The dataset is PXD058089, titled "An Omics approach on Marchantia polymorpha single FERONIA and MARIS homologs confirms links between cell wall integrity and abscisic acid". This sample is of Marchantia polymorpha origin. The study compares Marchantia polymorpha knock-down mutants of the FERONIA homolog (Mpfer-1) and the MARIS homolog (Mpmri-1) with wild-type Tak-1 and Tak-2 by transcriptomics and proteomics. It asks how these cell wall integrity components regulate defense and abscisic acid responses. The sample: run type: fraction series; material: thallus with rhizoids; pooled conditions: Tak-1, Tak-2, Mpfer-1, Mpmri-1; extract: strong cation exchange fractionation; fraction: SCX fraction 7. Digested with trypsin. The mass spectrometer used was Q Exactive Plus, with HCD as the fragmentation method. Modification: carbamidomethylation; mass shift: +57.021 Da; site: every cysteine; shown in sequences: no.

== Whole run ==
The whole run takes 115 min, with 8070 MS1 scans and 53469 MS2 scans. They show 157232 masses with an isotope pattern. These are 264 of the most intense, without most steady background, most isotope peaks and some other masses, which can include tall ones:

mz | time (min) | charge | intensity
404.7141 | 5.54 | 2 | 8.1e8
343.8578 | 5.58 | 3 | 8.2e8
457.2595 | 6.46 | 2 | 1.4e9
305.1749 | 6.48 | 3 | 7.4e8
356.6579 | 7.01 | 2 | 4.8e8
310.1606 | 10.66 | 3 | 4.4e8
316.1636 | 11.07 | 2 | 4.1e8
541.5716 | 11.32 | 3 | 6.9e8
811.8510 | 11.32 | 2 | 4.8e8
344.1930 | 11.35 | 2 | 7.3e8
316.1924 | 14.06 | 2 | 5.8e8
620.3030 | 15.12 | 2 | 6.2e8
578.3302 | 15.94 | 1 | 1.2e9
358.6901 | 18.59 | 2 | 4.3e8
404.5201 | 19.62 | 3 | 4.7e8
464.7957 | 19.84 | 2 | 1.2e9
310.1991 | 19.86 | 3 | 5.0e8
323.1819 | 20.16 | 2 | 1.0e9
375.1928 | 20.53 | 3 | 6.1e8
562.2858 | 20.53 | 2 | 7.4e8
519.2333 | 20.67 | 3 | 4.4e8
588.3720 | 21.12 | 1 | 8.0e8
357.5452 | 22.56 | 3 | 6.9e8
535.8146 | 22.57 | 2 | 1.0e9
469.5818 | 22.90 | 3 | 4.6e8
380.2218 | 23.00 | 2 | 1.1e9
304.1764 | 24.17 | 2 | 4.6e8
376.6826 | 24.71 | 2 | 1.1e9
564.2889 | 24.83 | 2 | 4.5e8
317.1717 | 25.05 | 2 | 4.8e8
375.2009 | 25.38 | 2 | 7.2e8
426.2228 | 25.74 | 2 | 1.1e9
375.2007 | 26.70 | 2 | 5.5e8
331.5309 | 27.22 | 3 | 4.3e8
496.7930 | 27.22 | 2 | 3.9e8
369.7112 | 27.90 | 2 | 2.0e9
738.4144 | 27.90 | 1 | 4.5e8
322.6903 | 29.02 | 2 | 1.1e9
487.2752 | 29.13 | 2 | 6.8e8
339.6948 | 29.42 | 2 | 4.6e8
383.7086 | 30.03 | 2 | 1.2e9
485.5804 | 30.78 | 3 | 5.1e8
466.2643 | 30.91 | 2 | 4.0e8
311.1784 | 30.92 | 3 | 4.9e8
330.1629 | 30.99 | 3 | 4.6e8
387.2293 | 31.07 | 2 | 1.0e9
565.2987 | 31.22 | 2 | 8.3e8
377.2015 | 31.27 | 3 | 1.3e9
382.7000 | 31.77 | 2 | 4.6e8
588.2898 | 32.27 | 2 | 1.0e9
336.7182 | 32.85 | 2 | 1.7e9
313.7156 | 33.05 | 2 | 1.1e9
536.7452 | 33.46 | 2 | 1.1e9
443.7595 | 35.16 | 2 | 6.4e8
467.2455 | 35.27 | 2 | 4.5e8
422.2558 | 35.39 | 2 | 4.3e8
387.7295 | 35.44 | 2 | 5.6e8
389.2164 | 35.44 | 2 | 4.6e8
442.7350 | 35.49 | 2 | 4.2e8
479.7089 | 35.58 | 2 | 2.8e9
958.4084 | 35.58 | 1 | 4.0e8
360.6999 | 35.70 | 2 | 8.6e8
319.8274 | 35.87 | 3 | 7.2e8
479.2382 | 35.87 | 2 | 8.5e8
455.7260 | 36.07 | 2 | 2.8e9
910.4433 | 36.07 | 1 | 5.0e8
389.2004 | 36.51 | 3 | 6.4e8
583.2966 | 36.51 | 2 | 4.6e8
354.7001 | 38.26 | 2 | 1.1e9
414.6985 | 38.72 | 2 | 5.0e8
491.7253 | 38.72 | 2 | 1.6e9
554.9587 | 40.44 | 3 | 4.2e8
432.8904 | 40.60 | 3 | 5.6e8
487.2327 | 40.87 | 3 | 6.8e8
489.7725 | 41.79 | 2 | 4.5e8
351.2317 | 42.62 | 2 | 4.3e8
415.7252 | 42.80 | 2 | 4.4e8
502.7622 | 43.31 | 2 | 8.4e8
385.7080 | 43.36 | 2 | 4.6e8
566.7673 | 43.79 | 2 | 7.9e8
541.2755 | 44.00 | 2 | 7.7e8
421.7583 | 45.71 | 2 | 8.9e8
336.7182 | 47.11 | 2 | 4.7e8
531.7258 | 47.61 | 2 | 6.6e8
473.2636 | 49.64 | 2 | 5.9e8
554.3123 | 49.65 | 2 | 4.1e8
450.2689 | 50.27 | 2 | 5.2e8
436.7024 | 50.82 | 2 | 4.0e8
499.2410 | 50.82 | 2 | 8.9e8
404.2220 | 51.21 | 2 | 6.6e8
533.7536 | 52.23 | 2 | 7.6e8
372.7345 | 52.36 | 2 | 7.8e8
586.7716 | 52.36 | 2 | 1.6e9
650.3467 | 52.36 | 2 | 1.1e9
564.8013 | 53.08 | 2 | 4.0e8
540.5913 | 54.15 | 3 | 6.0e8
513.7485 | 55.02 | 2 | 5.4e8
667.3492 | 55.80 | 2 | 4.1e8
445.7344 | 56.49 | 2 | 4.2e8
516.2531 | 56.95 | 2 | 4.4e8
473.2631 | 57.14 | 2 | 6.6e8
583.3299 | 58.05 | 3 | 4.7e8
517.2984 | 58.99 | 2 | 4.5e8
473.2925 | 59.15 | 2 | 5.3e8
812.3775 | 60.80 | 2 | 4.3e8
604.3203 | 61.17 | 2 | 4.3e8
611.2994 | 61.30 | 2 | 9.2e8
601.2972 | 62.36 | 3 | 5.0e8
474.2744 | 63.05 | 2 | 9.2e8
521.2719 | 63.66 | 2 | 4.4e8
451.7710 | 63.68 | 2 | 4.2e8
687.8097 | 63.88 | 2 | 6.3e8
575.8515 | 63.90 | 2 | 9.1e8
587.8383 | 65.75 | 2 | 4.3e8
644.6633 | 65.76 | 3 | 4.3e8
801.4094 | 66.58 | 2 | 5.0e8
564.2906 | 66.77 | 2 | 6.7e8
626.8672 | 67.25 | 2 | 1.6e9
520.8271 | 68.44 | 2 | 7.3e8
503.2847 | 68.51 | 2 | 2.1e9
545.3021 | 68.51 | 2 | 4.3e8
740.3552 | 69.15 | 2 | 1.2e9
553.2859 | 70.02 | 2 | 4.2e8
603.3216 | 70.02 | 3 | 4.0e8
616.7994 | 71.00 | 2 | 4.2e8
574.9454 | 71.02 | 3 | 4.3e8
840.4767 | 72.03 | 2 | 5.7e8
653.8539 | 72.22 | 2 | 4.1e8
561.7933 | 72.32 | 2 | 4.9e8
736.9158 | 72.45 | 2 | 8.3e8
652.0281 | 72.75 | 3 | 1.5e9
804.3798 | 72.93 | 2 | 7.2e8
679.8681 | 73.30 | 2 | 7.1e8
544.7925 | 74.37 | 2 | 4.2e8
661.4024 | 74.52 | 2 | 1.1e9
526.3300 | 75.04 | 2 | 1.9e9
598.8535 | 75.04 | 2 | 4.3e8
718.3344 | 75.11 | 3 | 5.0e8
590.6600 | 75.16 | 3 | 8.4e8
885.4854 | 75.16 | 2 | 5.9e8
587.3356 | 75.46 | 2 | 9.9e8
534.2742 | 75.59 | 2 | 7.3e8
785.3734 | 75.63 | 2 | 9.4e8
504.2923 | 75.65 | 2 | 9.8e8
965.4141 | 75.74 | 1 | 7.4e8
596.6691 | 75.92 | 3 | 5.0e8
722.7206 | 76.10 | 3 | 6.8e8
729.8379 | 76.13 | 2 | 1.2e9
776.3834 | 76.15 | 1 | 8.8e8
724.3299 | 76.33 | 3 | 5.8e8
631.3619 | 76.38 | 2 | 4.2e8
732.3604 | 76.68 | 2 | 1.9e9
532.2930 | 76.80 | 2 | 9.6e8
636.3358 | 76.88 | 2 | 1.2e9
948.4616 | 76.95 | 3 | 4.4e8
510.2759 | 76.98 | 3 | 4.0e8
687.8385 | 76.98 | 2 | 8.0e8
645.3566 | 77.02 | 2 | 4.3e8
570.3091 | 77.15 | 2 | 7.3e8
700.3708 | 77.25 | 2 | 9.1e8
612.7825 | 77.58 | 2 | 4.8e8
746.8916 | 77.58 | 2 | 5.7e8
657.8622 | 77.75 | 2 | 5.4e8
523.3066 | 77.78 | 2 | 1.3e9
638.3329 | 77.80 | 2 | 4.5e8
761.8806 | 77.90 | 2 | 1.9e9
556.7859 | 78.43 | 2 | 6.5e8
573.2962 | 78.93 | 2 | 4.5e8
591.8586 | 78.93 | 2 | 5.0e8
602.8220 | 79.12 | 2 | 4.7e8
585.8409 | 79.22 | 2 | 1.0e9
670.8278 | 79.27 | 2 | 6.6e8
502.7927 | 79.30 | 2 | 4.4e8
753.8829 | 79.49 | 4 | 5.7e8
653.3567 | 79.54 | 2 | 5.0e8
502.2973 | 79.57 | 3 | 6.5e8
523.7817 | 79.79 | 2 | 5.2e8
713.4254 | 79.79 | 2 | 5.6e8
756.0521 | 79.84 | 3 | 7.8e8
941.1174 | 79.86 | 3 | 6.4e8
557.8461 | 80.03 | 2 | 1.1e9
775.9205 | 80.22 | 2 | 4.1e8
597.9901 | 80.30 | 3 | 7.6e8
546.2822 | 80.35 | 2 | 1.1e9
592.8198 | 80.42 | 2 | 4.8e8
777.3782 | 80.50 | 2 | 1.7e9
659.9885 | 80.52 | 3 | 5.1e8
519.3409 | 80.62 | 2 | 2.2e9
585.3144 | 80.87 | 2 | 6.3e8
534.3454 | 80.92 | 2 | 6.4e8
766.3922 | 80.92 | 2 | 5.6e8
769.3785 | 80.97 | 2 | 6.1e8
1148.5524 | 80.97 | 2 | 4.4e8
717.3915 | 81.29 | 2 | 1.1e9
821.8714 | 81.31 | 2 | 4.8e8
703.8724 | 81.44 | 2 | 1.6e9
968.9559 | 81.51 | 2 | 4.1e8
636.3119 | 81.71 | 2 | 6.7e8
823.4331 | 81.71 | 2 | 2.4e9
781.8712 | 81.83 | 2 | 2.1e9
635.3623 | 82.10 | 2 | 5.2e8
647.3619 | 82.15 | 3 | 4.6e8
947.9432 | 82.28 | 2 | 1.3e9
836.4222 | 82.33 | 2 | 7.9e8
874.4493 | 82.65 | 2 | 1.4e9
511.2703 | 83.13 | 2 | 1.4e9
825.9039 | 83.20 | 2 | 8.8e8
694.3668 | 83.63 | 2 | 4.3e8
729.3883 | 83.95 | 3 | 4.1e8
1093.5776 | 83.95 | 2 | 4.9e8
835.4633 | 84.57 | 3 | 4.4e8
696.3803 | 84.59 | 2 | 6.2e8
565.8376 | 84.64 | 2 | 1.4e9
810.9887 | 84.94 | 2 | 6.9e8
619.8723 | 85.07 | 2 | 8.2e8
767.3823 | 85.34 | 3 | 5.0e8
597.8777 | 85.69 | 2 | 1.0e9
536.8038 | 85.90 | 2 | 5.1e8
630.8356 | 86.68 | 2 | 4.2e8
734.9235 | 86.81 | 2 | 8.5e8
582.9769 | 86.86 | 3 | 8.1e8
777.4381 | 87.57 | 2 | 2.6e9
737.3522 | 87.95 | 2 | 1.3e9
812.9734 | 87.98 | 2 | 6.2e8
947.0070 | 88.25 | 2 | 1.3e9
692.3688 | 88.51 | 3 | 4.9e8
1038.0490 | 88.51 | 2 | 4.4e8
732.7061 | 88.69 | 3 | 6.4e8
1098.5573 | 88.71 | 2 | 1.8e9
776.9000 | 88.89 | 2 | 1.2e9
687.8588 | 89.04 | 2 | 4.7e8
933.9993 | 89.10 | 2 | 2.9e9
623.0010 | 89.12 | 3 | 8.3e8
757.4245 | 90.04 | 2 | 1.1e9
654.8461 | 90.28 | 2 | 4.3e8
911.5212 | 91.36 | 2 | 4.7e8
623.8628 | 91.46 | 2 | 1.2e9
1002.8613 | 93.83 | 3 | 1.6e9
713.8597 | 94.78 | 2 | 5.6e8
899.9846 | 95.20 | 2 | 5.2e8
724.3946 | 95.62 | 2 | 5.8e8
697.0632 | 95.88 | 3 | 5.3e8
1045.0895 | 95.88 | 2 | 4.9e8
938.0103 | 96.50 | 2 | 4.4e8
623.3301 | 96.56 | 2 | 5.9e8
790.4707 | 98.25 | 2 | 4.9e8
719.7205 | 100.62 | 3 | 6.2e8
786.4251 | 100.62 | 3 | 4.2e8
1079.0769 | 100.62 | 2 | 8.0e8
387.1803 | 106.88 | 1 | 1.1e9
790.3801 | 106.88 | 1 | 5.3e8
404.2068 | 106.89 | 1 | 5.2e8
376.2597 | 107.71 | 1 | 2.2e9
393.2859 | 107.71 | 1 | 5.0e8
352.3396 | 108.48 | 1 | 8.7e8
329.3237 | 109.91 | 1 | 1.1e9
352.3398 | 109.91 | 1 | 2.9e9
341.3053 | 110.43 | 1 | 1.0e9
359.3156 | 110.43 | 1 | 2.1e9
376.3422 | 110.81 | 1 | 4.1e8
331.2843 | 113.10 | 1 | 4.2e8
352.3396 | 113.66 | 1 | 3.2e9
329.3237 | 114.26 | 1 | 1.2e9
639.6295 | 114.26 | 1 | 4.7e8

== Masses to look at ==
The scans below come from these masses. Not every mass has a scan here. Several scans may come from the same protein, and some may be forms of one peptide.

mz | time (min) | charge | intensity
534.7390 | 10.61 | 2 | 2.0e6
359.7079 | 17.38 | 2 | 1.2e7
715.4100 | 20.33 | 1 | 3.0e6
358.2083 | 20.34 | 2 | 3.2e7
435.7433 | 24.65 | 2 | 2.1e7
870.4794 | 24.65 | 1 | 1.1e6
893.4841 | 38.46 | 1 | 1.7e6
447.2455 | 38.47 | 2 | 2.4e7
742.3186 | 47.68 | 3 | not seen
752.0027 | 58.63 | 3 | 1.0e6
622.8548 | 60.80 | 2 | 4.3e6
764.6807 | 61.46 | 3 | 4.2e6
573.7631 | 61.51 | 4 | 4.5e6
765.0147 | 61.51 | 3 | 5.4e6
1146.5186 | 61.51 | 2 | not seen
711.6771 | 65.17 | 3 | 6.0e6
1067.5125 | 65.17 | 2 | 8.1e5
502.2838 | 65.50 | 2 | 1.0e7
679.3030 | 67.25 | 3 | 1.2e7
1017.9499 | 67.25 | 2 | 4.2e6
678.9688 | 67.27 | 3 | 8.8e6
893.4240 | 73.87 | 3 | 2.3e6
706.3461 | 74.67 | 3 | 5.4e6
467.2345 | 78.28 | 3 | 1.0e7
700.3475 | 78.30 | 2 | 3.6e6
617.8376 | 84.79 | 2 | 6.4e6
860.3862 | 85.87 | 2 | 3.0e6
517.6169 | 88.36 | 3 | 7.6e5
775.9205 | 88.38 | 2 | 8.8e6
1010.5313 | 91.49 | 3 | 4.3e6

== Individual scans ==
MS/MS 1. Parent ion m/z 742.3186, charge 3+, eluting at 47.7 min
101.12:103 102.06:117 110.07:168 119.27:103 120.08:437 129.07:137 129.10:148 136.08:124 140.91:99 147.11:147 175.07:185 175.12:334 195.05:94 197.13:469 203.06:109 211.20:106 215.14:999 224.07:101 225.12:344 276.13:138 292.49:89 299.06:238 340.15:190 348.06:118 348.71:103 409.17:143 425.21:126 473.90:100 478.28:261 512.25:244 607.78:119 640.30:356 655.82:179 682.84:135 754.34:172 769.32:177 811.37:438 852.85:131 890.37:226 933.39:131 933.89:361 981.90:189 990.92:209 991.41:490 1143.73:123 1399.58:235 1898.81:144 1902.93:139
Putative IDs:
1. EIDSGGGAHGGPDFDGNGASSYR isolated at M+2, 0.90
From: Uncharacterized protein (AXG93_2334s1050, A0A176W5T7)
Peak annotations: 175.12 y1; 425.21 y3; 512.25 y4; 640.30 y6; 754.34 y7; 811.37 y8; 1399.58 y14; 933.39 y20++; 990.92 y21++; 852.85 y18-NH3++; 981.90 y21-H2O++; 225.12 b2-H2O; 340.15 b3-H2O; 102.06 a1; 215.14 a2; 129.07 internal GA; 175.07 internal SS; 203.06 internal DS; 409.17 internal ASSY; 110.07 imm H; 120.08 imm F; 136.08 imm Y

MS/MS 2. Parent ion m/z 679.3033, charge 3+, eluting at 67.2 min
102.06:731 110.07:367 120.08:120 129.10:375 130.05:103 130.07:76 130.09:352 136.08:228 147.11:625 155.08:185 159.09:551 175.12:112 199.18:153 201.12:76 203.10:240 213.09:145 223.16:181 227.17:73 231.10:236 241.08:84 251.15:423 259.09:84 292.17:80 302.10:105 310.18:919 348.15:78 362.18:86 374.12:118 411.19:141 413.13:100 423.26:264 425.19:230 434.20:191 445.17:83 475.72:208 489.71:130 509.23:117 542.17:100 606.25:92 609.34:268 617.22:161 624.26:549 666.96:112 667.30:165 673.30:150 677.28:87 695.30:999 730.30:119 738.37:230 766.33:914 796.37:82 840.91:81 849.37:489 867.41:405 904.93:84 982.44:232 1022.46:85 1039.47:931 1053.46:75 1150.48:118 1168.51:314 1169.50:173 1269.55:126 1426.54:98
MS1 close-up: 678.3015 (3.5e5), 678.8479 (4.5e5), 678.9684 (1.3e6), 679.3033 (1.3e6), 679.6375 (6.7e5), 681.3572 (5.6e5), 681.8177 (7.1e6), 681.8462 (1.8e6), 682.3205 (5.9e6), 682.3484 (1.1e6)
Putative IDs:
1. HLEEDAATEGDEEWIYK isolated at M+1, 0.99
From: phenylalanine--tRNA ligase (AXG93_3340s1210, A0A176VSH9)
Peak annotations: 147.11 y1; 310.18 y2; 423.26 y3; 609.34 y4; 738.37 y5; 982.44 y7; 1039.47 y8; 1168.51 y9; 1269.55 y10; 251.15 b2; 509.23 b4; 624.26 b5; 695.30 b6; 348.15 b6++; 766.33 b7; 434.20 b8++; 1426.54 b13; 129.10 y1-H2O; 130.09 y1-NH3; 292.17 y2-H2O; 362.18 b3-H2O; 606.25 b5-H2O; 677.28 b6-H2O; 849.37 b8-H2O; 425.19 b8-H2O++; 489.71 b9-H2O++; 223.16 a2; 203.10 internal TE-CO; 213.09 internal TE-H2O; 231.10 internal TE; 241.08 internal EE-H2O; 259.09 internal EE; 302.10 internal EGD; 374.12 internal EED; 445.17 internal EEW; 102.06 imm E; 110.07 imm H; 136.08 imm Y; 159.09 imm W

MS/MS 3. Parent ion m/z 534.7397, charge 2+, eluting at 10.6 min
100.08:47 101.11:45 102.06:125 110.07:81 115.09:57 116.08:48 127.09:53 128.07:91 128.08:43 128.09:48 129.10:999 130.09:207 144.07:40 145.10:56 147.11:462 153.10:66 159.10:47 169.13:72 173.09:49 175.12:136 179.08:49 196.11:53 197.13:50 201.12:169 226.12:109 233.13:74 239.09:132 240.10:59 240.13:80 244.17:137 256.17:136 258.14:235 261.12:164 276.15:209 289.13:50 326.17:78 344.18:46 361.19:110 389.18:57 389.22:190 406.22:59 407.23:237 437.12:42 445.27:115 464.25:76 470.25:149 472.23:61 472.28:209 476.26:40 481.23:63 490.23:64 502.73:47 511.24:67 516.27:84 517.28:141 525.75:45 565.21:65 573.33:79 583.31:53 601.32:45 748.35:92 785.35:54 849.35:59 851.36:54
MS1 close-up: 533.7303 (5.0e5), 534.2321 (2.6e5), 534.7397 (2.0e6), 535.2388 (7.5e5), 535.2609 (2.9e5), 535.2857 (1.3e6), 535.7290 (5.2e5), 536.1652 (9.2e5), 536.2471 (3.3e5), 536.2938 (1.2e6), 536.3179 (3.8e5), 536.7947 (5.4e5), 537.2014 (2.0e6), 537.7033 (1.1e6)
Putative IDs: not identified

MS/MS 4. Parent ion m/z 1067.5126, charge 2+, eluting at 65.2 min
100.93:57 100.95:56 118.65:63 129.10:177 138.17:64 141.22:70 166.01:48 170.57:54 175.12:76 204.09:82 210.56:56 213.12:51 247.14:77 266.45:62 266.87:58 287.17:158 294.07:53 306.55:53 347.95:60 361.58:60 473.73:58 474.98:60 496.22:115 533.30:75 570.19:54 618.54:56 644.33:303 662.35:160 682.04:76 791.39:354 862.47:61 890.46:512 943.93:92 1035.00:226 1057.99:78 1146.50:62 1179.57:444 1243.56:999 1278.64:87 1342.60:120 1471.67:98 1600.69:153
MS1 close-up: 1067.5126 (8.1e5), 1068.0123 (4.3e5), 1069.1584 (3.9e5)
Putative IDs:
1. VFTGKEEVPTYSLADM[Oxidation]SSR isolated at M+1, 0.90
From: phenylalanine--tRNA ligase (AXG93_3340s1210, A0A176VSH9)
Peak annotations: 175.12 y1; 496.22 y4; 1146.50 y10; 1243.56 y11; 1342.60 y12; 1471.67 y13; 1600.69 y14; 943.93 y17++; 247.14 b2; 533.30 b5; 662.35 b6; 791.39 b7; 890.46 b8; 1179.57 y11-CH4SO; 644.33 b6-H2O; 1035.00 parent-CH4SO++; 1057.99 parent-H2O++; 287.17 internal TGK

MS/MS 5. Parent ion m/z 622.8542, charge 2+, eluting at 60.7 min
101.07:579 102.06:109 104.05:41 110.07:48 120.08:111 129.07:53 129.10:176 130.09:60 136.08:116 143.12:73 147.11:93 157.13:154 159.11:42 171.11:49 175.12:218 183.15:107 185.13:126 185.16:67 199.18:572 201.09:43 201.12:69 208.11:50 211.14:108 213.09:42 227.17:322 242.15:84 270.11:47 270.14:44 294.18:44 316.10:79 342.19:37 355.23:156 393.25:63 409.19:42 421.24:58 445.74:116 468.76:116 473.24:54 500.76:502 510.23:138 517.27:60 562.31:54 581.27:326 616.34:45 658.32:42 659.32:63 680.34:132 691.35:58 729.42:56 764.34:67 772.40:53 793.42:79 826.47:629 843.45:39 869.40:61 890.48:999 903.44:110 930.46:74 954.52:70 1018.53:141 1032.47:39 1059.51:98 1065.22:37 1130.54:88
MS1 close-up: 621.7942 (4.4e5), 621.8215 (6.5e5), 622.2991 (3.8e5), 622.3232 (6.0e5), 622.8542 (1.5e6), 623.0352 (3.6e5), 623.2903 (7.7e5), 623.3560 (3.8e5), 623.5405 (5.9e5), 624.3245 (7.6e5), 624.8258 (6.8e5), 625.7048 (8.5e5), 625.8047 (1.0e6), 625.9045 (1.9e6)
Putative IDs:
1. LIQPLVATM[Oxidation]SR, 0.99
From: FAM86 N-terminal domain-containing protein (AXG93_154s1240, A0A176VIE4)
Peak annotations: 175.12 y1; 409.19 y3; 510.23 y4; 581.27 y5; 680.34 y6; 793.42 y7; 890.48 y8; 445.74 y8++; 1018.53 y9; 227.17 b2; 355.23 b3; 517.27 y5-CH4SO; 729.42 y7-CH4SO; 826.47 y8-CH4SO; 500.76 y9-H2O++; 199.18 a2; 143.12 internal VA-CO; 171.11 internal VA; 183.15 internal PL-CO; 211.14 internal PL; 242.15 internal IQ; 101.07 imm Q; 104.05 imm M

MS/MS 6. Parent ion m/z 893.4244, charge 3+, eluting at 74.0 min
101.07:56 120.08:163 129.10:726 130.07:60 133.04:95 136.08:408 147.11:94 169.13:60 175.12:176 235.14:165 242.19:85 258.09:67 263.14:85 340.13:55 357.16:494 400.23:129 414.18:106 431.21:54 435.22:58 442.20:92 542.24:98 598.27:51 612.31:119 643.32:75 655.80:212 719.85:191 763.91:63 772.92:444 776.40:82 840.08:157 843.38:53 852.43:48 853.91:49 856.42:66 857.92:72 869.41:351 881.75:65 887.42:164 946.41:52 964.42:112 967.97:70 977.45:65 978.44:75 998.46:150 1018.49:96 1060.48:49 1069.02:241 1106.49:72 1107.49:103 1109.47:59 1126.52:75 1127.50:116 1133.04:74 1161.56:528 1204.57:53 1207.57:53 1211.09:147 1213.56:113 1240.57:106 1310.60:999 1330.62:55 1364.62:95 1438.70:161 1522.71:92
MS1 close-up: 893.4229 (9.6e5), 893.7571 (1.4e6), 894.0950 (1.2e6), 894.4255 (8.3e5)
Putative IDs:
1. CPVGQTTGYYIKPSQEPEYFTGR, 0.99
From: phenylalanine--tRNA ligase (AXG93_3340s1210, A0A176VSH9)
Peak annotations: 175.12 y1; 643.32 y5; 869.41 y7; 435.22 y7++; 998.46 y8; 1126.52 y9; 1213.56 y10; 1310.60 y11; 655.80 y11++; 1438.70 y12; 719.85 y12++; 776.40 y13++; 857.92 y14++; 967.97 y16++; 1069.02 y18++; 1133.04 y19++; 1161.56 y20++; 1211.09 y21++; 840.08 y22+++; 258.09 b2; 357.16 b3; 414.18 b4; 542.24 b5; 964.42 b9; 1127.50 b10; 1240.57 b11; 1018.49 b18++; 598.27 y10-H2O++; 1060.48 y18-NH3++; 946.41 b9-H2O; 1109.47 b10-H2O; 133.04 a1; 887.42 parent-H2O+++; 242.19 internal IK; 442.20 internal PSQE; 101.07 imm Q; 120.08 imm F; 136.08 imm Y

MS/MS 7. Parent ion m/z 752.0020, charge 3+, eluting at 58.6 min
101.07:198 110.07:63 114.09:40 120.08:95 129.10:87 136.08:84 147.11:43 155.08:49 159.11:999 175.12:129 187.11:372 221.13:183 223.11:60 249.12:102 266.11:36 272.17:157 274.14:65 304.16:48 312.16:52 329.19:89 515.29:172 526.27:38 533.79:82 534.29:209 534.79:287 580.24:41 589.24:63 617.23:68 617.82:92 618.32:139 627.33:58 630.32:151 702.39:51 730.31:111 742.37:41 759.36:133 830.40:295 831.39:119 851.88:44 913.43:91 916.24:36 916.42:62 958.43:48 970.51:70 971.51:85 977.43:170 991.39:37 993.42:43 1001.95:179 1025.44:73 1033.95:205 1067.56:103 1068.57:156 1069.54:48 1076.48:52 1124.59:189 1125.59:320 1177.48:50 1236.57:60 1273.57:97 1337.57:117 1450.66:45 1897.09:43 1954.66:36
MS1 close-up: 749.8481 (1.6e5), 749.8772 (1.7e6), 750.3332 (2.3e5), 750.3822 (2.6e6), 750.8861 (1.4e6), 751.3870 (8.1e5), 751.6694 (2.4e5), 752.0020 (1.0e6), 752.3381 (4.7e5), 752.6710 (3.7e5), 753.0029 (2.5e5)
Putative IDs:
1. SVSYDNHITCVM[Oxidation]AEDSVGPR isolated at M+1, 0.99
From: FAM86 N-terminal domain-containing protein (AXG93_154s1240, A0A176VIE4)
Peak annotations: 175.12 y1; 272.17 y2; 329.19 y3; 515.29 y5; 630.32 y6; 759.36 y7; 830.40 y8; 977.43 y9; 1337.57 y12; 1450.66 y13; 1033.95 y18++; 187.11 b2; 274.14 b3; 916.42 b8; 1177.48 b10; 312.16 y3-NH3; 1001.95 y18-CH4SO++; 1025.44 y18-NH3++; 580.24 b10-H2O++; 159.11 a2; 155.08 internal GP; 110.07 imm H; 136.08 imm Y

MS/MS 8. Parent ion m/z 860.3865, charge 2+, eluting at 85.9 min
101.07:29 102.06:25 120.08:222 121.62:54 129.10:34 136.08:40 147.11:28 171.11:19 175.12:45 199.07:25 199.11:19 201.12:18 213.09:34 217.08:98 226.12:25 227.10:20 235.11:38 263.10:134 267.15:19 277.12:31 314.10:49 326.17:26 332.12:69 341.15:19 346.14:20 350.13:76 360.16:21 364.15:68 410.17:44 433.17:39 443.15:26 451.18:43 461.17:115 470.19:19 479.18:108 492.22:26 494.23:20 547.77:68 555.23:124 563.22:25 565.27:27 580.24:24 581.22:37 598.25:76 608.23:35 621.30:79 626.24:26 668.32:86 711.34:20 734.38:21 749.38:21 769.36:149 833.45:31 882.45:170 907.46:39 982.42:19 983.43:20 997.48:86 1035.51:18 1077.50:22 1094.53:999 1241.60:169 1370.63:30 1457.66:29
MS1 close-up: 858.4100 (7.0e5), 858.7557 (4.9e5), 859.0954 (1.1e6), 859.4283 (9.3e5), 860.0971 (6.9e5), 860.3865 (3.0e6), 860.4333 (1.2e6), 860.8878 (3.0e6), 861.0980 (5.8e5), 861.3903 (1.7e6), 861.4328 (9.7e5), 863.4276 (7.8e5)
Putative IDs:
1. FDSEFPDLTIGCYR, 0.99
From: FAD synthase (Mp_4g15910, A0AAF6BAC4)
Peak annotations: 175.12 y1; 555.23 y4; 668.32 y5; 769.36 y6; 882.45 y7; 997.48 y8; 1094.53 y9; 547.77 y9++; 1241.60 y10; 621.30 y10++; 1370.63 y11; 1457.66 y12; 263.10 b2; 350.13 b3; 479.18 b4; 626.24 b5; 1077.50 y9-NH3; 461.17 b4-H2O; 608.23 b5-H2O; 235.11 a2; 598.25 a5; 171.11 internal IG; 199.07 internal SE-H2O; 213.09 internal PD; 217.08 internal SE; 277.12 internal EF; 326.17 internal PDL; 346.14 internal SEF-H2O; 360.16 internal FPD; 364.15 internal SEF; 102.06 imm E; 120.08 imm F; 136.08 imm Y

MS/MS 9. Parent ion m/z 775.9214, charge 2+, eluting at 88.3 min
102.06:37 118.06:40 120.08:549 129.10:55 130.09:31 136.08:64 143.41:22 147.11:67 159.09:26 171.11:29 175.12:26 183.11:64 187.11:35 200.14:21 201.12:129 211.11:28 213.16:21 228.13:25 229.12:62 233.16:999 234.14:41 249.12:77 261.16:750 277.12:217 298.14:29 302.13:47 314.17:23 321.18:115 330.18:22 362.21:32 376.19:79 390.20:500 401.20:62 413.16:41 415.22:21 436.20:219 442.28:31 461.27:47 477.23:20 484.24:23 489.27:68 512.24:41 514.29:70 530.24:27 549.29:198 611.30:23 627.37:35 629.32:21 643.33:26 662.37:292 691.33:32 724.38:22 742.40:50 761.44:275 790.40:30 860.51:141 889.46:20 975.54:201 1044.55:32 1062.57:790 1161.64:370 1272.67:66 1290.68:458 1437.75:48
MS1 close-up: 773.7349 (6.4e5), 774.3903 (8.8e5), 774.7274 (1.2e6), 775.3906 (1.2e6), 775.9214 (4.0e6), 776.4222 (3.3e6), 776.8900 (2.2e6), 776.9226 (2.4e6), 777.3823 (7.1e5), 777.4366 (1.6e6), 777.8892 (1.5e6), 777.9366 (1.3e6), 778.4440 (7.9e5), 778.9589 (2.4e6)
Putative IDs:
1. LFEVSDVVLLDSSK, 0.99
From: phenylalanine--tRNA ligase (AXG93_3340s1210, A0A176VSH9)
Peak annotations: 147.11 y1; 234.14 y2; 321.18 y3; 436.20 y4; 549.29 y5; 662.37 y6; 761.44 y7; 860.51 y8; 975.54 y9; 1062.57 y10; 1161.64 y11; 1290.68 y12; 1437.75 y13; 261.16 b2; 390.20 b3; 489.27 b4; 691.33 b6; 790.40 b7; 889.46 b8; 129.10 y1-H2O; 130.09 y1-NH3; 1044.55 y10-H2O; 1272.67 y12-H2O; 233.16 a2; 362.21 a3; 461.27 a4; 187.11 internal VS; 201.12 internal EV-CO; 211.11 internal EV-H2O; 213.16 internal VL; 229.12 internal EV; 249.12 internal FE-CO; 277.12 internal FE; 302.13 internal VSD; 314.17 internal DVV; 376.19 internal FEV; 401.20 internal VSDV; 102.06 imm E; 120.08 imm F

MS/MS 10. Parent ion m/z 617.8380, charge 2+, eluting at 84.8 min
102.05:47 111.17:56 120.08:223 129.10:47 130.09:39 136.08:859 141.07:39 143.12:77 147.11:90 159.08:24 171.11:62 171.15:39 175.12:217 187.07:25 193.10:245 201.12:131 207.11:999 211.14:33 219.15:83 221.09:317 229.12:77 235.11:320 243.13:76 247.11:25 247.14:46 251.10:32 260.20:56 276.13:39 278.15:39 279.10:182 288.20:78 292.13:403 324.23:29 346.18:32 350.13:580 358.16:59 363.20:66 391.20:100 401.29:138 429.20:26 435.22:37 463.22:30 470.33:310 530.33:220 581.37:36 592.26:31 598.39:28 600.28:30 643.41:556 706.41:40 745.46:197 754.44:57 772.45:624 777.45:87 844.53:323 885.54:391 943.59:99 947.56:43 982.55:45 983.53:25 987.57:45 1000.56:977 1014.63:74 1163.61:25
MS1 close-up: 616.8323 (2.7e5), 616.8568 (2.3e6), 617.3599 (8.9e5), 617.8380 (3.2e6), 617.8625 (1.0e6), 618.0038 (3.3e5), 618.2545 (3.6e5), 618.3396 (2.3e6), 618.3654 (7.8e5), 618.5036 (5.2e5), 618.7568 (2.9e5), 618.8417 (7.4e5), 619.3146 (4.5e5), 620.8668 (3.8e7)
Putative IDs:
1. AYDLELELIR, 0.99
From: FAD synthase (Mp_4g15910, A0AAF6BAC4)
Peak annotations: 175.12 y1; 288.20 y2; 401.29 y3; 530.33 y4; 643.41 y5; 772.45 y6; 885.54 y7; 1000.56 y8; 235.11 b2; 350.13 b3; 463.22 b4; 592.26 b5; 754.44 y6-H2O; 982.55 y8-H2O; 983.53 y8-NH3; 207.11 a2; 435.22 a4; 201.12 internal DL-CO; 229.12 internal DL; 243.13 internal LE; 251.10 internal YD-CO; 279.10 internal YD; 358.16 internal DLE; 102.05 imm E; 136.08 imm Y

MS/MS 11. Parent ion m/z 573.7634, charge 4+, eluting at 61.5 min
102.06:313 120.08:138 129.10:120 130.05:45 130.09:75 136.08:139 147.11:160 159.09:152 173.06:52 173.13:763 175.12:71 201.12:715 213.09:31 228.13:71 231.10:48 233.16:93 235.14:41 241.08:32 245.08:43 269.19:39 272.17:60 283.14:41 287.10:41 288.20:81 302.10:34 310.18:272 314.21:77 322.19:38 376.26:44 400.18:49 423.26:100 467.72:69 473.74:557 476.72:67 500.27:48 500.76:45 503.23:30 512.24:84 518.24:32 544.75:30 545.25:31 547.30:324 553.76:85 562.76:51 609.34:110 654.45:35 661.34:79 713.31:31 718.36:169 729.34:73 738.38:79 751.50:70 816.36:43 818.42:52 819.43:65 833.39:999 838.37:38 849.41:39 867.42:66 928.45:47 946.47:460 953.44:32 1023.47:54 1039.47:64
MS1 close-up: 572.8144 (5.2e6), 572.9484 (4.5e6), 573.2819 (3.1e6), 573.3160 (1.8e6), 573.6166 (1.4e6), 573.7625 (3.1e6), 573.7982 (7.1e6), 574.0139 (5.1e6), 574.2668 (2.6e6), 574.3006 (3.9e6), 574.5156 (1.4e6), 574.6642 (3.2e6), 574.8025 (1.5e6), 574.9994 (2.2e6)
Putative IDs:
1. EKHLEEDAATEGDEEWIYK, 0.99
From: phenylalanine--tRNA ligase (AXG93_3340s1210, A0A176VSH9)
Peak annotations: 147.11 y1; 310.18 y2; 423.26 y3; 609.34 y4; 738.38 y5; 867.42 y6; 1039.47 y8; 476.72 b8++; 1023.47 b9; 512.24 b9++; 562.76 b10++; 713.31 b13++; 129.10 y1-H2O; 130.09 y1-NH3; 849.41 y6-H2O; 467.72 b8-H2O++; 503.23 b9-H2O++; 553.76 b10-H2O++; 102.06 a1; 302.10 internal EGD; 136.08 imm Y; 159.09 imm W

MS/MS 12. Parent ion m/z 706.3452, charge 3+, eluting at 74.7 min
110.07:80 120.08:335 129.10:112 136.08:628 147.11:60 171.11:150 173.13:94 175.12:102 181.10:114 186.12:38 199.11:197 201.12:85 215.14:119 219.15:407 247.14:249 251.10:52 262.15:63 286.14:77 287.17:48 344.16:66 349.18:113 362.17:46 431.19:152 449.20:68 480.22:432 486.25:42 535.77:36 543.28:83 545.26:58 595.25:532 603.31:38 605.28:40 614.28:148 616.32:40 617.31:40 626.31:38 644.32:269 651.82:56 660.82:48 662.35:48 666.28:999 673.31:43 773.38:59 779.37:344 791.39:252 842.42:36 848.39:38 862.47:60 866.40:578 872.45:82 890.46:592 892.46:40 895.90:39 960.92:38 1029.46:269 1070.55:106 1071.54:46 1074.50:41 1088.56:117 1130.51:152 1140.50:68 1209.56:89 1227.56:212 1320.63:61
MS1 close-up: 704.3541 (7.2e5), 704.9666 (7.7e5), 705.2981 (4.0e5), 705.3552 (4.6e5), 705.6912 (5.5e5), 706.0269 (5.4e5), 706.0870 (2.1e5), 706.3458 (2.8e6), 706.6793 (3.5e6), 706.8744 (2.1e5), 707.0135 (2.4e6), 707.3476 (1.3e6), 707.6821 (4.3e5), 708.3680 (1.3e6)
Putative IDs:
1. VFTGKEEVPTYSLADMSSR, 0.99
From: phenylalanine--tRNA ligase (AXG93_3340s1210, A0A176VSH9)
Peak annotations: 175.12 y1; 262.15 y2; 349.18 y3; 480.22 y4; 595.25 y5; 666.28 y6; 779.37 y7; 866.40 y8; 1029.46 y9; 1130.51 y10; 1227.56 y11; 614.28 y11++; 247.14 b2; 662.35 b6; 791.39 b7; 890.46 b8; 1088.56 b10; 626.31 b11++; 848.39 y8-H2O; 1209.56 y11-H2O; 605.28 y11-H2O++; 773.38 b7-H2O; 872.45 b8-H2O; 1070.55 b10-H2O; 1071.54 b10-NH3; 535.77 b10-H2O++; 617.31 b11-H2O++; 1320.63 b12-H2O; 660.82 b12-H2O++; 219.15 a2; 862.47 a8; 171.11 internal PT-CO; 173.13 internal SL-CO; 181.10 internal PT-H2O; 186.12 internal GK; 199.11 internal PT; 201.12 internal SL; 251.10 internal YS; 287.17 internal TGK; 344.16 internal PTY-H2O; 362.17 internal PTY; 431.19 internal LADM; 449.20 internal PTYS; 120.08 imm F; 136.08 imm Y

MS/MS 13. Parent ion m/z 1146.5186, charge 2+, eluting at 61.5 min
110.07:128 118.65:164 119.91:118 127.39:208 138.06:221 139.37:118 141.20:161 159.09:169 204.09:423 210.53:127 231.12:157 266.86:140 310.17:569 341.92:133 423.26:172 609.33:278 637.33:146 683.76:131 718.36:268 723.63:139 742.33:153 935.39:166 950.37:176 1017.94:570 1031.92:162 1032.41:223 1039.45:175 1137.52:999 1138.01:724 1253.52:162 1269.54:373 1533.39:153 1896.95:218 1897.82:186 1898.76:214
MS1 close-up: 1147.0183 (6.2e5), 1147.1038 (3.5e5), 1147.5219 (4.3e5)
The same neutral mass as scan 11, in a different charge state and at about the same time. Shared peaks include scan 11's y2, y3, y4 and y8.
Putative IDs:
1. EKHLEEDAATEGDEEWIYK, 0.90
From: phenylalanine--tRNA ligase (AXG93_3340s1210, A0A176VSH9)
Peak annotations: 310.17 y2; 423.26 y3; 609.33 y4; 1039.45 y8; 1269.54 y10; 1897.82 y16; 1017.94 y17++; 637.33 b5; 935.39 b16++; 1137.52 parent-H2O++; 1138.01 parent-NH3++; 110.07 imm H; 159.09 imm W

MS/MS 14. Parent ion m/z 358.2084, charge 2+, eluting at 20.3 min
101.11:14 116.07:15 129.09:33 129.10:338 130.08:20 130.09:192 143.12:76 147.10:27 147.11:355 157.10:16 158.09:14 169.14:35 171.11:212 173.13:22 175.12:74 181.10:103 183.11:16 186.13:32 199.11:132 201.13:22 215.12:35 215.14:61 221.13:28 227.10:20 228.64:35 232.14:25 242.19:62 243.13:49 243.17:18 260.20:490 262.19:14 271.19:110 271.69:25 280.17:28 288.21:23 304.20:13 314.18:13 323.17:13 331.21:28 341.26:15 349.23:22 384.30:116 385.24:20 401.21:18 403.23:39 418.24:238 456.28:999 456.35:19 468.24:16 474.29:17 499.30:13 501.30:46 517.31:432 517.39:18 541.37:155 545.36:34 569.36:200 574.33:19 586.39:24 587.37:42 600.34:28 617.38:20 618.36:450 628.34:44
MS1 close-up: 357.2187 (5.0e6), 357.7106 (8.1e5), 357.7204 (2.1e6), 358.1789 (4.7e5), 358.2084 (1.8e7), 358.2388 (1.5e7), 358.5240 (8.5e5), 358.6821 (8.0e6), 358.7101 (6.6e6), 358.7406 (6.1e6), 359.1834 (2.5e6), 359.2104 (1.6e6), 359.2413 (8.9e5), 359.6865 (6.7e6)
Putative IDs:
1. PTVSVGR, 0.99
From: phenylalanine--tRNA ligase (AXG93_3340s1210, A0A176VSH9)
Peak annotations: 175.12 y1; 232.14 y2; 331.21 y3; 418.24 y4; 517.31 y5; 618.36 y6; 199.11 b2; 158.09 y1-NH3; 215.12 y2-NH3; 314.18 y3-NH3; 401.21 y4-NH3; 499.30 y5-H2O; 600.34 y6-H2O; 181.10 b2-H2O; 280.17 b3-H2O; 171.11 a2

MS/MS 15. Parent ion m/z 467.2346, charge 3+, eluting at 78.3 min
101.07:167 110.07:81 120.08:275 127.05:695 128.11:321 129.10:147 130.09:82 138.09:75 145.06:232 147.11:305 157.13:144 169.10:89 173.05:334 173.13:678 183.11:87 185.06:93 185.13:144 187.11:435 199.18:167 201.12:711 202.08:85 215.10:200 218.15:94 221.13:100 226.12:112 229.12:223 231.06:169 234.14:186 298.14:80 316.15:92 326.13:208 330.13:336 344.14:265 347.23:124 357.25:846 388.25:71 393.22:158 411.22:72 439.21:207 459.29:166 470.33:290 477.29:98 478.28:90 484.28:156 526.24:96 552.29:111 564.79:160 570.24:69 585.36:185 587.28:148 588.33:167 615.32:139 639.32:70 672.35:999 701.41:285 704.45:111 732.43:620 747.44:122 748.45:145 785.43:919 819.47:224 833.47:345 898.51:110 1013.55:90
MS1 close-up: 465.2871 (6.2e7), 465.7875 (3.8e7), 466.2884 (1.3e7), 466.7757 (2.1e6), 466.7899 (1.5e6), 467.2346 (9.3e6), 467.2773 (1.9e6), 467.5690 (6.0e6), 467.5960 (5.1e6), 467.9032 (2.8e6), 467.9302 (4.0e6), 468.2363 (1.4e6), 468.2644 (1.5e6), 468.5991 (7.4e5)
Putative IDs:
1. GDVDDILGMHLSK, 0.99
From: FAD synthase (Mp_4g15910, A0AAF6BAC4)
Peak annotations: 147.11 y1; 234.14 y2; 347.23 y3; 484.28 y4; 615.32 y5; 672.35 y6; 785.43 y7; 393.22 y7++; 898.51 y8; 1013.55 y9; 564.79 y10++; 173.05 b2; 129.10 y1-H2O; 130.09 y1-NH3; 145.06 a2; 326.13 internal GMH; 330.13 internal DVD; 344.14 internal DDI; 439.21 internal LGMH; 110.07 imm H
Another precursor seems to contribute: SNVSQALLEAGLAK, charge 3, m/z 467.60; its peaks: 202.08 b2; 218.15 y2; 388.25 y4; 459.29 y5; 587.28 b6; 588.33 y6; 701.41 y7

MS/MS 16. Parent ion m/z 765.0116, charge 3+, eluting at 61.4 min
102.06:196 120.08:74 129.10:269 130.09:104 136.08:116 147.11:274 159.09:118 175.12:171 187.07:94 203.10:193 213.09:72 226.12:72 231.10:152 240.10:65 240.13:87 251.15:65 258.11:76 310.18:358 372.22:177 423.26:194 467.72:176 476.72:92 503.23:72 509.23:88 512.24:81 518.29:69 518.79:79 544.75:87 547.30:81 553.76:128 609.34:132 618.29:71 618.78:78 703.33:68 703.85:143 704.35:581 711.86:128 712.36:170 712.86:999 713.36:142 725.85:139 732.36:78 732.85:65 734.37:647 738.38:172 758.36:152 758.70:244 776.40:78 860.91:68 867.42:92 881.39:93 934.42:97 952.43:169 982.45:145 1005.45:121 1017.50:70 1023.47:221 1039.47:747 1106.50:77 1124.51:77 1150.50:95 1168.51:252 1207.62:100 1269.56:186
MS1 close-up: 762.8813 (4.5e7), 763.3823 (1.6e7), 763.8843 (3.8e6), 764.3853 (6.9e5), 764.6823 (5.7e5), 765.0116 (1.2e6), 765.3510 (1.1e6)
Putative IDs:
1. EKHLEEDAATEGDEEWIYK isolated at M+1, 0.90
From: phenylalanine--tRNA ligase (AXG93_3340s1210, A0A176VSH9)
Peak annotations: 147.11 y1; 310.18 y2; 423.26 y3; 609.34 y4; 738.38 y5; 867.42 y6; 982.45 y7; 1039.47 y8; 1168.51 y9; 1269.56 y10; 881.39 b7; 952.43 b8; 476.72 b8++; 1023.47 b9; 512.24 b9++; 1124.51 b10; 129.10 y1-H2O; 130.09 y1-NH3; 1150.50 y9-H2O; 240.13 b2-H2O; 934.42 b8-H2O; 467.72 b8-H2O++; 1005.45 b9-H2O; 503.23 b9-H2O++; 1106.50 b10-H2O; 553.76 b10-H2O++; 618.29 b11-H2O++; 102.06 a1; 187.07 internal DA; 203.10 internal TE-CO; 213.09 internal TE-H2O; 231.10 internal TE; 251.15 internal HL; 258.11 internal DAA; 509.23 internal HLEE; 136.08 imm Y; 159.09 imm W; 618.78 b11-H2O++ iso1

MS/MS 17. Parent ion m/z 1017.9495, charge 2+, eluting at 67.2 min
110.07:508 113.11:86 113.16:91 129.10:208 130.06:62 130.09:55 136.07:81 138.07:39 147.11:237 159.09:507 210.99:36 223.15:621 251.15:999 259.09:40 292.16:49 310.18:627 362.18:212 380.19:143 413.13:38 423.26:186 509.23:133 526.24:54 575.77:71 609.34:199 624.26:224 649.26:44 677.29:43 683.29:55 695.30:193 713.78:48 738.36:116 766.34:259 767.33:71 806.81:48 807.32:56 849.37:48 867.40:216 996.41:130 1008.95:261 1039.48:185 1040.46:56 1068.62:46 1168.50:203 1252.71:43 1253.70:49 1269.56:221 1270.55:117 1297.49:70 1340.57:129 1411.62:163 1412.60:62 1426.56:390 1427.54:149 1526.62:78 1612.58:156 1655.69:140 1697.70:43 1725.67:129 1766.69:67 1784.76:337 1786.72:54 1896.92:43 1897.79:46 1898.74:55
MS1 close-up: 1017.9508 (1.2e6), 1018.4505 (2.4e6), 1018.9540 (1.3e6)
Against scan 13, this peptide measures about 257.14 Da lighter. Recurring here: that scan's y2, y3, y4 and y10. Shifted by that mass, divided by the ion's charge: scan 13's b5 to 380.19 (b3 here), b16++ to 806.81 (b14++ here).
Putative IDs:
1. HLEEDAATEGDEEWIYK, 0.99
From: phenylalanine--tRNA ligase (AXG93_3340s1210, A0A176VSH9)
Peak annotations: 147.11 y1; 310.18 y2; 423.26 y3; 609.34 y4; 1039.48 y8; 1168.50 y9; 1269.56 y10; 1411.62 y12; 1655.69 y14; 1784.76 y15; 251.15 b2; 380.19 b3; 509.23 b4; 624.26 b5; 695.30 b6; 766.34 b7; 867.40 b8; 996.41 b9; 649.26 b12++; 1426.56 b13; 713.78 b13++; 806.81 b14++; 129.10 y1-H2O; 130.09 y1-NH3; 292.16 y2-H2O; 362.18 b3-H2O; 677.29 b6-H2O; 849.37 b8-H2O; 223.15 a2; 1008.95 parent-H2O++; 259.09 internal EE; 110.07 imm H; 136.07 imm Y; 159.09 imm W; 807.32 b14++ iso1

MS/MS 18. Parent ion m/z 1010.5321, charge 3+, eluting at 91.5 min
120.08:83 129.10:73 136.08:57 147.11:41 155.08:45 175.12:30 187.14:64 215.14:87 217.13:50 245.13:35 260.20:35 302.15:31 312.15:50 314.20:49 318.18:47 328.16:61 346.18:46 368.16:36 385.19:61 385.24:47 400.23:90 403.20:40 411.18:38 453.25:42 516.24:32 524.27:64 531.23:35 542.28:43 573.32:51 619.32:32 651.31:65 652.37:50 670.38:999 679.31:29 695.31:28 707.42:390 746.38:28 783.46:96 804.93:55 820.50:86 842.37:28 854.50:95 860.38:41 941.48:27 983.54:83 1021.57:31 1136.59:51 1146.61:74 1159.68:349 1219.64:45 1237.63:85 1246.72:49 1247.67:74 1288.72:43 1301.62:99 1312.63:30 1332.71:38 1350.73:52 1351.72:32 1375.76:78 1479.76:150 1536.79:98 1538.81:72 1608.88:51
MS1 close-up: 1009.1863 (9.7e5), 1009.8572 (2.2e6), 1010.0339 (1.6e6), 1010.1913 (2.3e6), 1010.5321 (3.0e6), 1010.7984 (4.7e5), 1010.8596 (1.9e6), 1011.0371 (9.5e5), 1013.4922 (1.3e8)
Putative IDs:
1. TLVAIGTHDLDTLEGPFTYEALPPSEIK isolated at M+2, 0.90
From: phenylalanine--tRNA ligase (AXG93_3340s1210, A0A176VSH9)
Peak annotations: 147.11 y1; 260.20 y2; 573.32 y5; 670.38 y6; 783.46 y7; 854.50 y8; 983.54 y9; 1146.61 y10; 746.38 y13++; 215.14 b2; 314.20 b3; 385.24 b4; 1021.57 b10; 1136.59 b11; 1237.63 b12; 619.32 b12++; 1350.73 b13; 1479.76 b14; 1536.79 b15; 941.48 b18++; 129.10 y1-H2O; 1219.64 b12-H2O; 1332.71 b13-H2O; 187.14 a2; 155.08 internal GP; 217.13 internal PF-CO; 245.13 internal PF; 302.15 internal GPF; 328.16 internal PFT-H2O; 346.18 internal PFT; 403.20 internal GPFT; 524.27 internal PPSEI; 120.08 imm F; 136.08 imm Y

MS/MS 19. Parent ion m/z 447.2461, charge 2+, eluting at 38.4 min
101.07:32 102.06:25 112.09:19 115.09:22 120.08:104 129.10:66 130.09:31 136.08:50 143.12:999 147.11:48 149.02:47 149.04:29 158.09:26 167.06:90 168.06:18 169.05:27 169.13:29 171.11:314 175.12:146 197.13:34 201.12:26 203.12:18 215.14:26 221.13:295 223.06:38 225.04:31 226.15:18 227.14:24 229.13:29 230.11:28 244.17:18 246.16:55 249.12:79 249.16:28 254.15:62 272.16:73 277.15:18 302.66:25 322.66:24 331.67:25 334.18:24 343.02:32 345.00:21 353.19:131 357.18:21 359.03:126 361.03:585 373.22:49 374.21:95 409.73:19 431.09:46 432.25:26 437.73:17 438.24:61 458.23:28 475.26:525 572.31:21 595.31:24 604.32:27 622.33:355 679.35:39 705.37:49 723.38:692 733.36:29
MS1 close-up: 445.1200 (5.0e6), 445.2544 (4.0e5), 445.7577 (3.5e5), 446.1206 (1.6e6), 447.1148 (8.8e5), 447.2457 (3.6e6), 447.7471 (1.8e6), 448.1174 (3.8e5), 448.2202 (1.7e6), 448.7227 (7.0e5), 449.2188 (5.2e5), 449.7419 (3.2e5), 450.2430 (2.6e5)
Putative IDs:
1. GITFTQAR, 0.99
From: phenylalanine--tRNA ligase (AXG93_3340s1210, A0A176VSH9)
Peak annotations: 175.12 y1; 246.16 y2; 374.21 y3; 475.26 y4; 622.33 y5; 723.38 y6; 171.11 b2; 272.16 b3; 158.09 y1-NH3; 229.13 y2-NH3; 357.18 y3-NH3; 458.23 y4-NH3; 604.32 y5-H2O; 302.66 y5-H2O++; 705.37 y6-H2O; 353.19 y6-H2O++; 409.73 y7-H2O++; 254.15 b3-H2O; 143.12 a2; 244.17 a3; 438.24 parent-H2O++; 197.13 internal IT-H2O; 215.14 internal IT; 221.13 internal TF-CO; 230.11 internal TQ; 249.12 internal TF; 101.07 imm Q; 112.09 imm R-NH3; 120.08 imm F

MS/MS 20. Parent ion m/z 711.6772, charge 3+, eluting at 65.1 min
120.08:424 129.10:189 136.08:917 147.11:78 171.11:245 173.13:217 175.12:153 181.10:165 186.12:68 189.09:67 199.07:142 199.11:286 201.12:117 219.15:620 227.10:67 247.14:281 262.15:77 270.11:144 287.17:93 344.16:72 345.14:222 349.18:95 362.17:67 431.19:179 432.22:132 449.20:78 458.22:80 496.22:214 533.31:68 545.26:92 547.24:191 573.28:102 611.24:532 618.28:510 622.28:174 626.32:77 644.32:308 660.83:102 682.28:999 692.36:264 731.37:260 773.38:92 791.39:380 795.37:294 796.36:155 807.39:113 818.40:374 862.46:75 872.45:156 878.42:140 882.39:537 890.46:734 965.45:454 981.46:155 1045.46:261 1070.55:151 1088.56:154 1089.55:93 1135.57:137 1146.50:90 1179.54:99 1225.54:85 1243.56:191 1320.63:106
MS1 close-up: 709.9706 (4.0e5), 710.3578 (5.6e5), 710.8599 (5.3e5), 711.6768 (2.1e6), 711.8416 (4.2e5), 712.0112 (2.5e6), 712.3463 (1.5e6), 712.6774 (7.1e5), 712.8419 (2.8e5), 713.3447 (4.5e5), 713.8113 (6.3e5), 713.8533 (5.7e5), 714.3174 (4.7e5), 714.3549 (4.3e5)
Against scan 12, the neutral mass is about 16.00 Da heavier. The peaks in common include scan 12's b2, b7, b8, b10, b11++, y1, y2 and y3. Moved by the same mass: scan 12's y4 to 496.22, y5 to 611.24, y6 to 682.28, y7 to 795.37, y8 to 882.39.
Putative IDs:
1. VFTGKEEVPTYSLADM[Oxidation]SSR, 0.99
From: phenylalanine--tRNA ligase (AXG93_3340s1210, A0A176VSH9)
Peak annotations: 175.12 y1; 262.15 y2; 349.18 y3; 496.22 y4; 611.24 y5; 682.28 y6; 795.37 y7; 882.39 y8; 1045.46 y9; 1146.50 y10; 1243.56 y11; 622.28 y11++; 247.14 b2; 533.31 b5; 791.39 b7; 890.46 b8; 1088.56 b10; 626.32 b11++; 547.24 y5-CH4SO; 618.28 y6-CH4SO; 731.37 y7-CH4SO; 818.40 y8-CH4SO; 981.46 y9-CH4SO; 1225.54 y11-H2O; 773.38 b7-H2O; 872.45 b8-H2O; 1070.55 b10-H2O; 660.83 b12-H2O++; 219.15 a2; 862.46 a8; 171.11 internal PT-CO; 173.13 internal SL-CO; 181.10 internal PT-H2O; 186.12 internal GK; 199.11 internal PT; 201.12 internal SL; 287.17 internal TGK; 344.16 internal PTY-H2O; 362.17 internal PTY; 449.20 internal PTYS; 120.08 imm F; 136.08 imm Y

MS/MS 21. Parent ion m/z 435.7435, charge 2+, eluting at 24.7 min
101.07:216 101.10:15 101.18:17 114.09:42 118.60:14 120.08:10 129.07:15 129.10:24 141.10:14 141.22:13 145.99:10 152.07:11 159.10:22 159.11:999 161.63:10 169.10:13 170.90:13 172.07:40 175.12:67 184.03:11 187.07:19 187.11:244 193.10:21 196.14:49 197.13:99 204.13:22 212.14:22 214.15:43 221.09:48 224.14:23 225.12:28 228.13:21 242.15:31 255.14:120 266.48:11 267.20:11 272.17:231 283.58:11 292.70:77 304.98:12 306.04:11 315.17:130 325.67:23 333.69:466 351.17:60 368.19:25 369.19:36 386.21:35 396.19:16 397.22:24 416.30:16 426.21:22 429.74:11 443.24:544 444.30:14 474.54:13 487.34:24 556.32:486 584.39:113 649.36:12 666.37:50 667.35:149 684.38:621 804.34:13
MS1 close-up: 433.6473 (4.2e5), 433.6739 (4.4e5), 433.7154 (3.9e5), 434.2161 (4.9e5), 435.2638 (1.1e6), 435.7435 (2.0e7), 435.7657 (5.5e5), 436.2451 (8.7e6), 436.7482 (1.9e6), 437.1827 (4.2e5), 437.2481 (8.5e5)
Putative IDs:
1. SVQIGNPR, 0.99
From: phenylalanine--tRNA ligase (AXG93_3340s1210, A0A176VSH9)
Peak annotations: 175.12 y1; 272.17 y2; 386.21 y3; 443.24 y4; 556.32 y5; 684.38 y6; 187.11 b2; 315.17 b3; 255.14 y2-NH3; 369.19 y3-NH3; 426.21 y4-NH3; 667.35 y6-NH3; 169.10 b2-H2O; 159.11 a2; 172.07 internal GN; 214.15 internal QI-CO; 228.13 internal VQ; 242.15 internal QI; 101.07 imm Q

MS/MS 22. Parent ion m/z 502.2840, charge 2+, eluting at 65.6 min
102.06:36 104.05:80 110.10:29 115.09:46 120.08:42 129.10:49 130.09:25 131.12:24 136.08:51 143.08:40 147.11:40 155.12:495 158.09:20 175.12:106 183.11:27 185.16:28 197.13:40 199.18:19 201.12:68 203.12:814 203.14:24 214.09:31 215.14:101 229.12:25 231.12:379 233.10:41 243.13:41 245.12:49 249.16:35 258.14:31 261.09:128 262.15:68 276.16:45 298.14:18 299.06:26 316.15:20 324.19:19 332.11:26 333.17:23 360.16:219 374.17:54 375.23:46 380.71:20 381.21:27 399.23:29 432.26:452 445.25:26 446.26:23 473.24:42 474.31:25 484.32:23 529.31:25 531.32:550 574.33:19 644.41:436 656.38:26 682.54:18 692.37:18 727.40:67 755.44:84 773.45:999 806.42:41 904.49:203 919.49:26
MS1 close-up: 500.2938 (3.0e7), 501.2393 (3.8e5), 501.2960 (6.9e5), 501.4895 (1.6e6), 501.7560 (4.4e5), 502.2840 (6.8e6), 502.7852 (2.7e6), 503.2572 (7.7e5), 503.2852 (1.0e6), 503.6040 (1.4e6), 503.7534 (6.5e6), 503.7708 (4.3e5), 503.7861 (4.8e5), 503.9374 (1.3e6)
Putative IDs:
1. VMEIVGISR, 0.99
From: phenylalanine--tRNA ligase (AXG93_3340s1210, A0A176VSH9)
Peak annotations: 175.12 y1; 262.15 y2; 375.23 y3; 432.26 y4; 531.32 y5; 644.41 y6; 773.45 y7; 904.49 y8; 231.12 b2; 360.16 b3; 473.24 b4; 158.09 y1-NH3; 245.12 y2-NH3; 755.44 y7-H2O; 203.12 a2; 445.25 a4; 183.11 internal IS-H2O; 201.12 internal IS; 215.14 internal EI-CO; 233.10 internal ME-CO; 243.13 internal EI; 258.14 internal GIS; 261.09 internal ME; 374.17 internal MEI; 399.23 internal EIVG; 102.06 imm E; 104.05 imm M

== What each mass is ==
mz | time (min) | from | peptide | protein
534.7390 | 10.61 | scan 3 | unknown | -
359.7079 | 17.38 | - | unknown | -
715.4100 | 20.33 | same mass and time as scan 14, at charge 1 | PTVSVGR | phenylalanine--tRNA ligase (A0A176VSH9)
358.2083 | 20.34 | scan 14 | PTVSVGR | phenylalanine--tRNA ligase (A0A176VSH9)
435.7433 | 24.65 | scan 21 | SVQIGNPR | phenylalanine--tRNA ligase (A0A176VSH9)
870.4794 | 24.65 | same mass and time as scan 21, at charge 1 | SVQIGNPR | phenylalanine--tRNA ligase (A0A176VSH9)
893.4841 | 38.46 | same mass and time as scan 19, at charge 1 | GITFTQAR | phenylalanine--tRNA ligase (A0A176VSH9)
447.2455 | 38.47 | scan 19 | GITFTQAR | phenylalanine--tRNA ligase (A0A176VSH9)
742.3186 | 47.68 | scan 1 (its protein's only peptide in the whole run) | EIDSGGGAHGGPDFDGNGASSYR isolated at M+2 | Uncharacterized protein (A0A176W5T7) (rests on one peptide)
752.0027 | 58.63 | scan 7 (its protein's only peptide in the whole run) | SVSYDNHITCVM[Oxidation]AEDSVGPR isolated at M+1 | FAM86 N-terminal domain-containing protein (A0A176VIE4) (rests on one peptide)
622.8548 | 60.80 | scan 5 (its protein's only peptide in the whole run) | LIQPLVATM[Oxidation]SR | FAM86 N-terminal domain-containing protein (A0A176VIE4) (rests on one peptide)
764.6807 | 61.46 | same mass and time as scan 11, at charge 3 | EKHLEEDAATEGDEEWIYK | phenylalanine--tRNA ligase (A0A176VSH9)
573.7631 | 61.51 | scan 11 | EKHLEEDAATEGDEEWIYK | phenylalanine--tRNA ligase (A0A176VSH9)
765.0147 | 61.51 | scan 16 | EKHLEEDAATEGDEEWIYK isolated at M+1 | phenylalanine--tRNA ligase (A0A176VSH9)
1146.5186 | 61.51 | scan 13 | EKHLEEDAATEGDEEWIYK | phenylalanine--tRNA ligase (A0A176VSH9)
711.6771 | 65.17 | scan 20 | VFTGKEEVPTYSLADM[Oxidation]SSR | phenylalanine--tRNA ligase (A0A176VSH9)
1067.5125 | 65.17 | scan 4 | VFTGKEEVPTYSLADM[Oxidation]SSR isolated at M+1 | phenylalanine--tRNA ligase (A0A176VSH9)
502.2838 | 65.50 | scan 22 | VMEIVGISR | phenylalanine--tRNA ligase (A0A176VSH9)
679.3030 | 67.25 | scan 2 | HLEEDAATEGDEEWIYK isolated at M+1 | phenylalanine--tRNA ligase (A0A176VSH9)
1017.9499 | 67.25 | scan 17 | HLEEDAATEGDEEWIYK | phenylalanine--tRNA ligase (A0A176VSH9)
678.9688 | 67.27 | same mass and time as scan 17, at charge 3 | HLEEDAATEGDEEWIYK | phenylalanine--tRNA ligase (A0A176VSH9)
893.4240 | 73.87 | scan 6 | CPVGQTTGYYIKPSQEPEYFTGR | phenylalanine--tRNA ligase (A0A176VSH9)
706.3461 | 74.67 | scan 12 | VFTGKEEVPTYSLADMSSR | phenylalanine--tRNA ligase (A0A176VSH9)
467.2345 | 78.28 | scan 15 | GDVDDILGMHLSK | FAD synthase (A0AAF6BAC4)
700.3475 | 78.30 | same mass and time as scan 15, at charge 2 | GDVDDILGMHLSK | FAD synthase (A0AAF6BAC4)
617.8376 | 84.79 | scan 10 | AYDLELELIR | FAD synthase (A0AAF6BAC4)
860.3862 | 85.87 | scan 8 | FDSEFPDLTIGCYR | FAD synthase (A0AAF6BAC4)
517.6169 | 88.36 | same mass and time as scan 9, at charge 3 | LFEVSDVVLLDSSK | phenylalanine--tRNA ligase (A0A176VSH9)
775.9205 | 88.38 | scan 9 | LFEVSDVVLLDSSK | phenylalanine--tRNA ligase (A0A176VSH9)
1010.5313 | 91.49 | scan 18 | TLVAIGTHDLDTLEGPFTYEALPPSEIK isolated at M+2 | phenylalanine--tRNA ligase (A0A176VSH9)

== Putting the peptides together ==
- Scans 2, 4, 6, 9, 11, 12, 13, 14, 16, 17, 18, 19, 20, 21 and 22: 10 peptides of phenylalanine--tRNA ligase (AXG93_3340s1210, A0A176VSH9). These scans cover residues 49-55, 95-113, 135-153, 178-185, 205-232, 497-504, 535-548 and 579-610 of its 652 residues.
- Scans 5 and 7: 2 peptides of FAM86 N-terminal domain-containing protein (AXG93_154s1240, A0A176VIE4). These scans cover residues 230-249 and 321-331 of its 434 residues.
- Scans 8, 10 and 15: 3 peptides of FAD synthase (Mp_4g15910, A0AAF6BAC4). These scans cover residues 107-116, 298-310 and 478-491 of its 544 residues.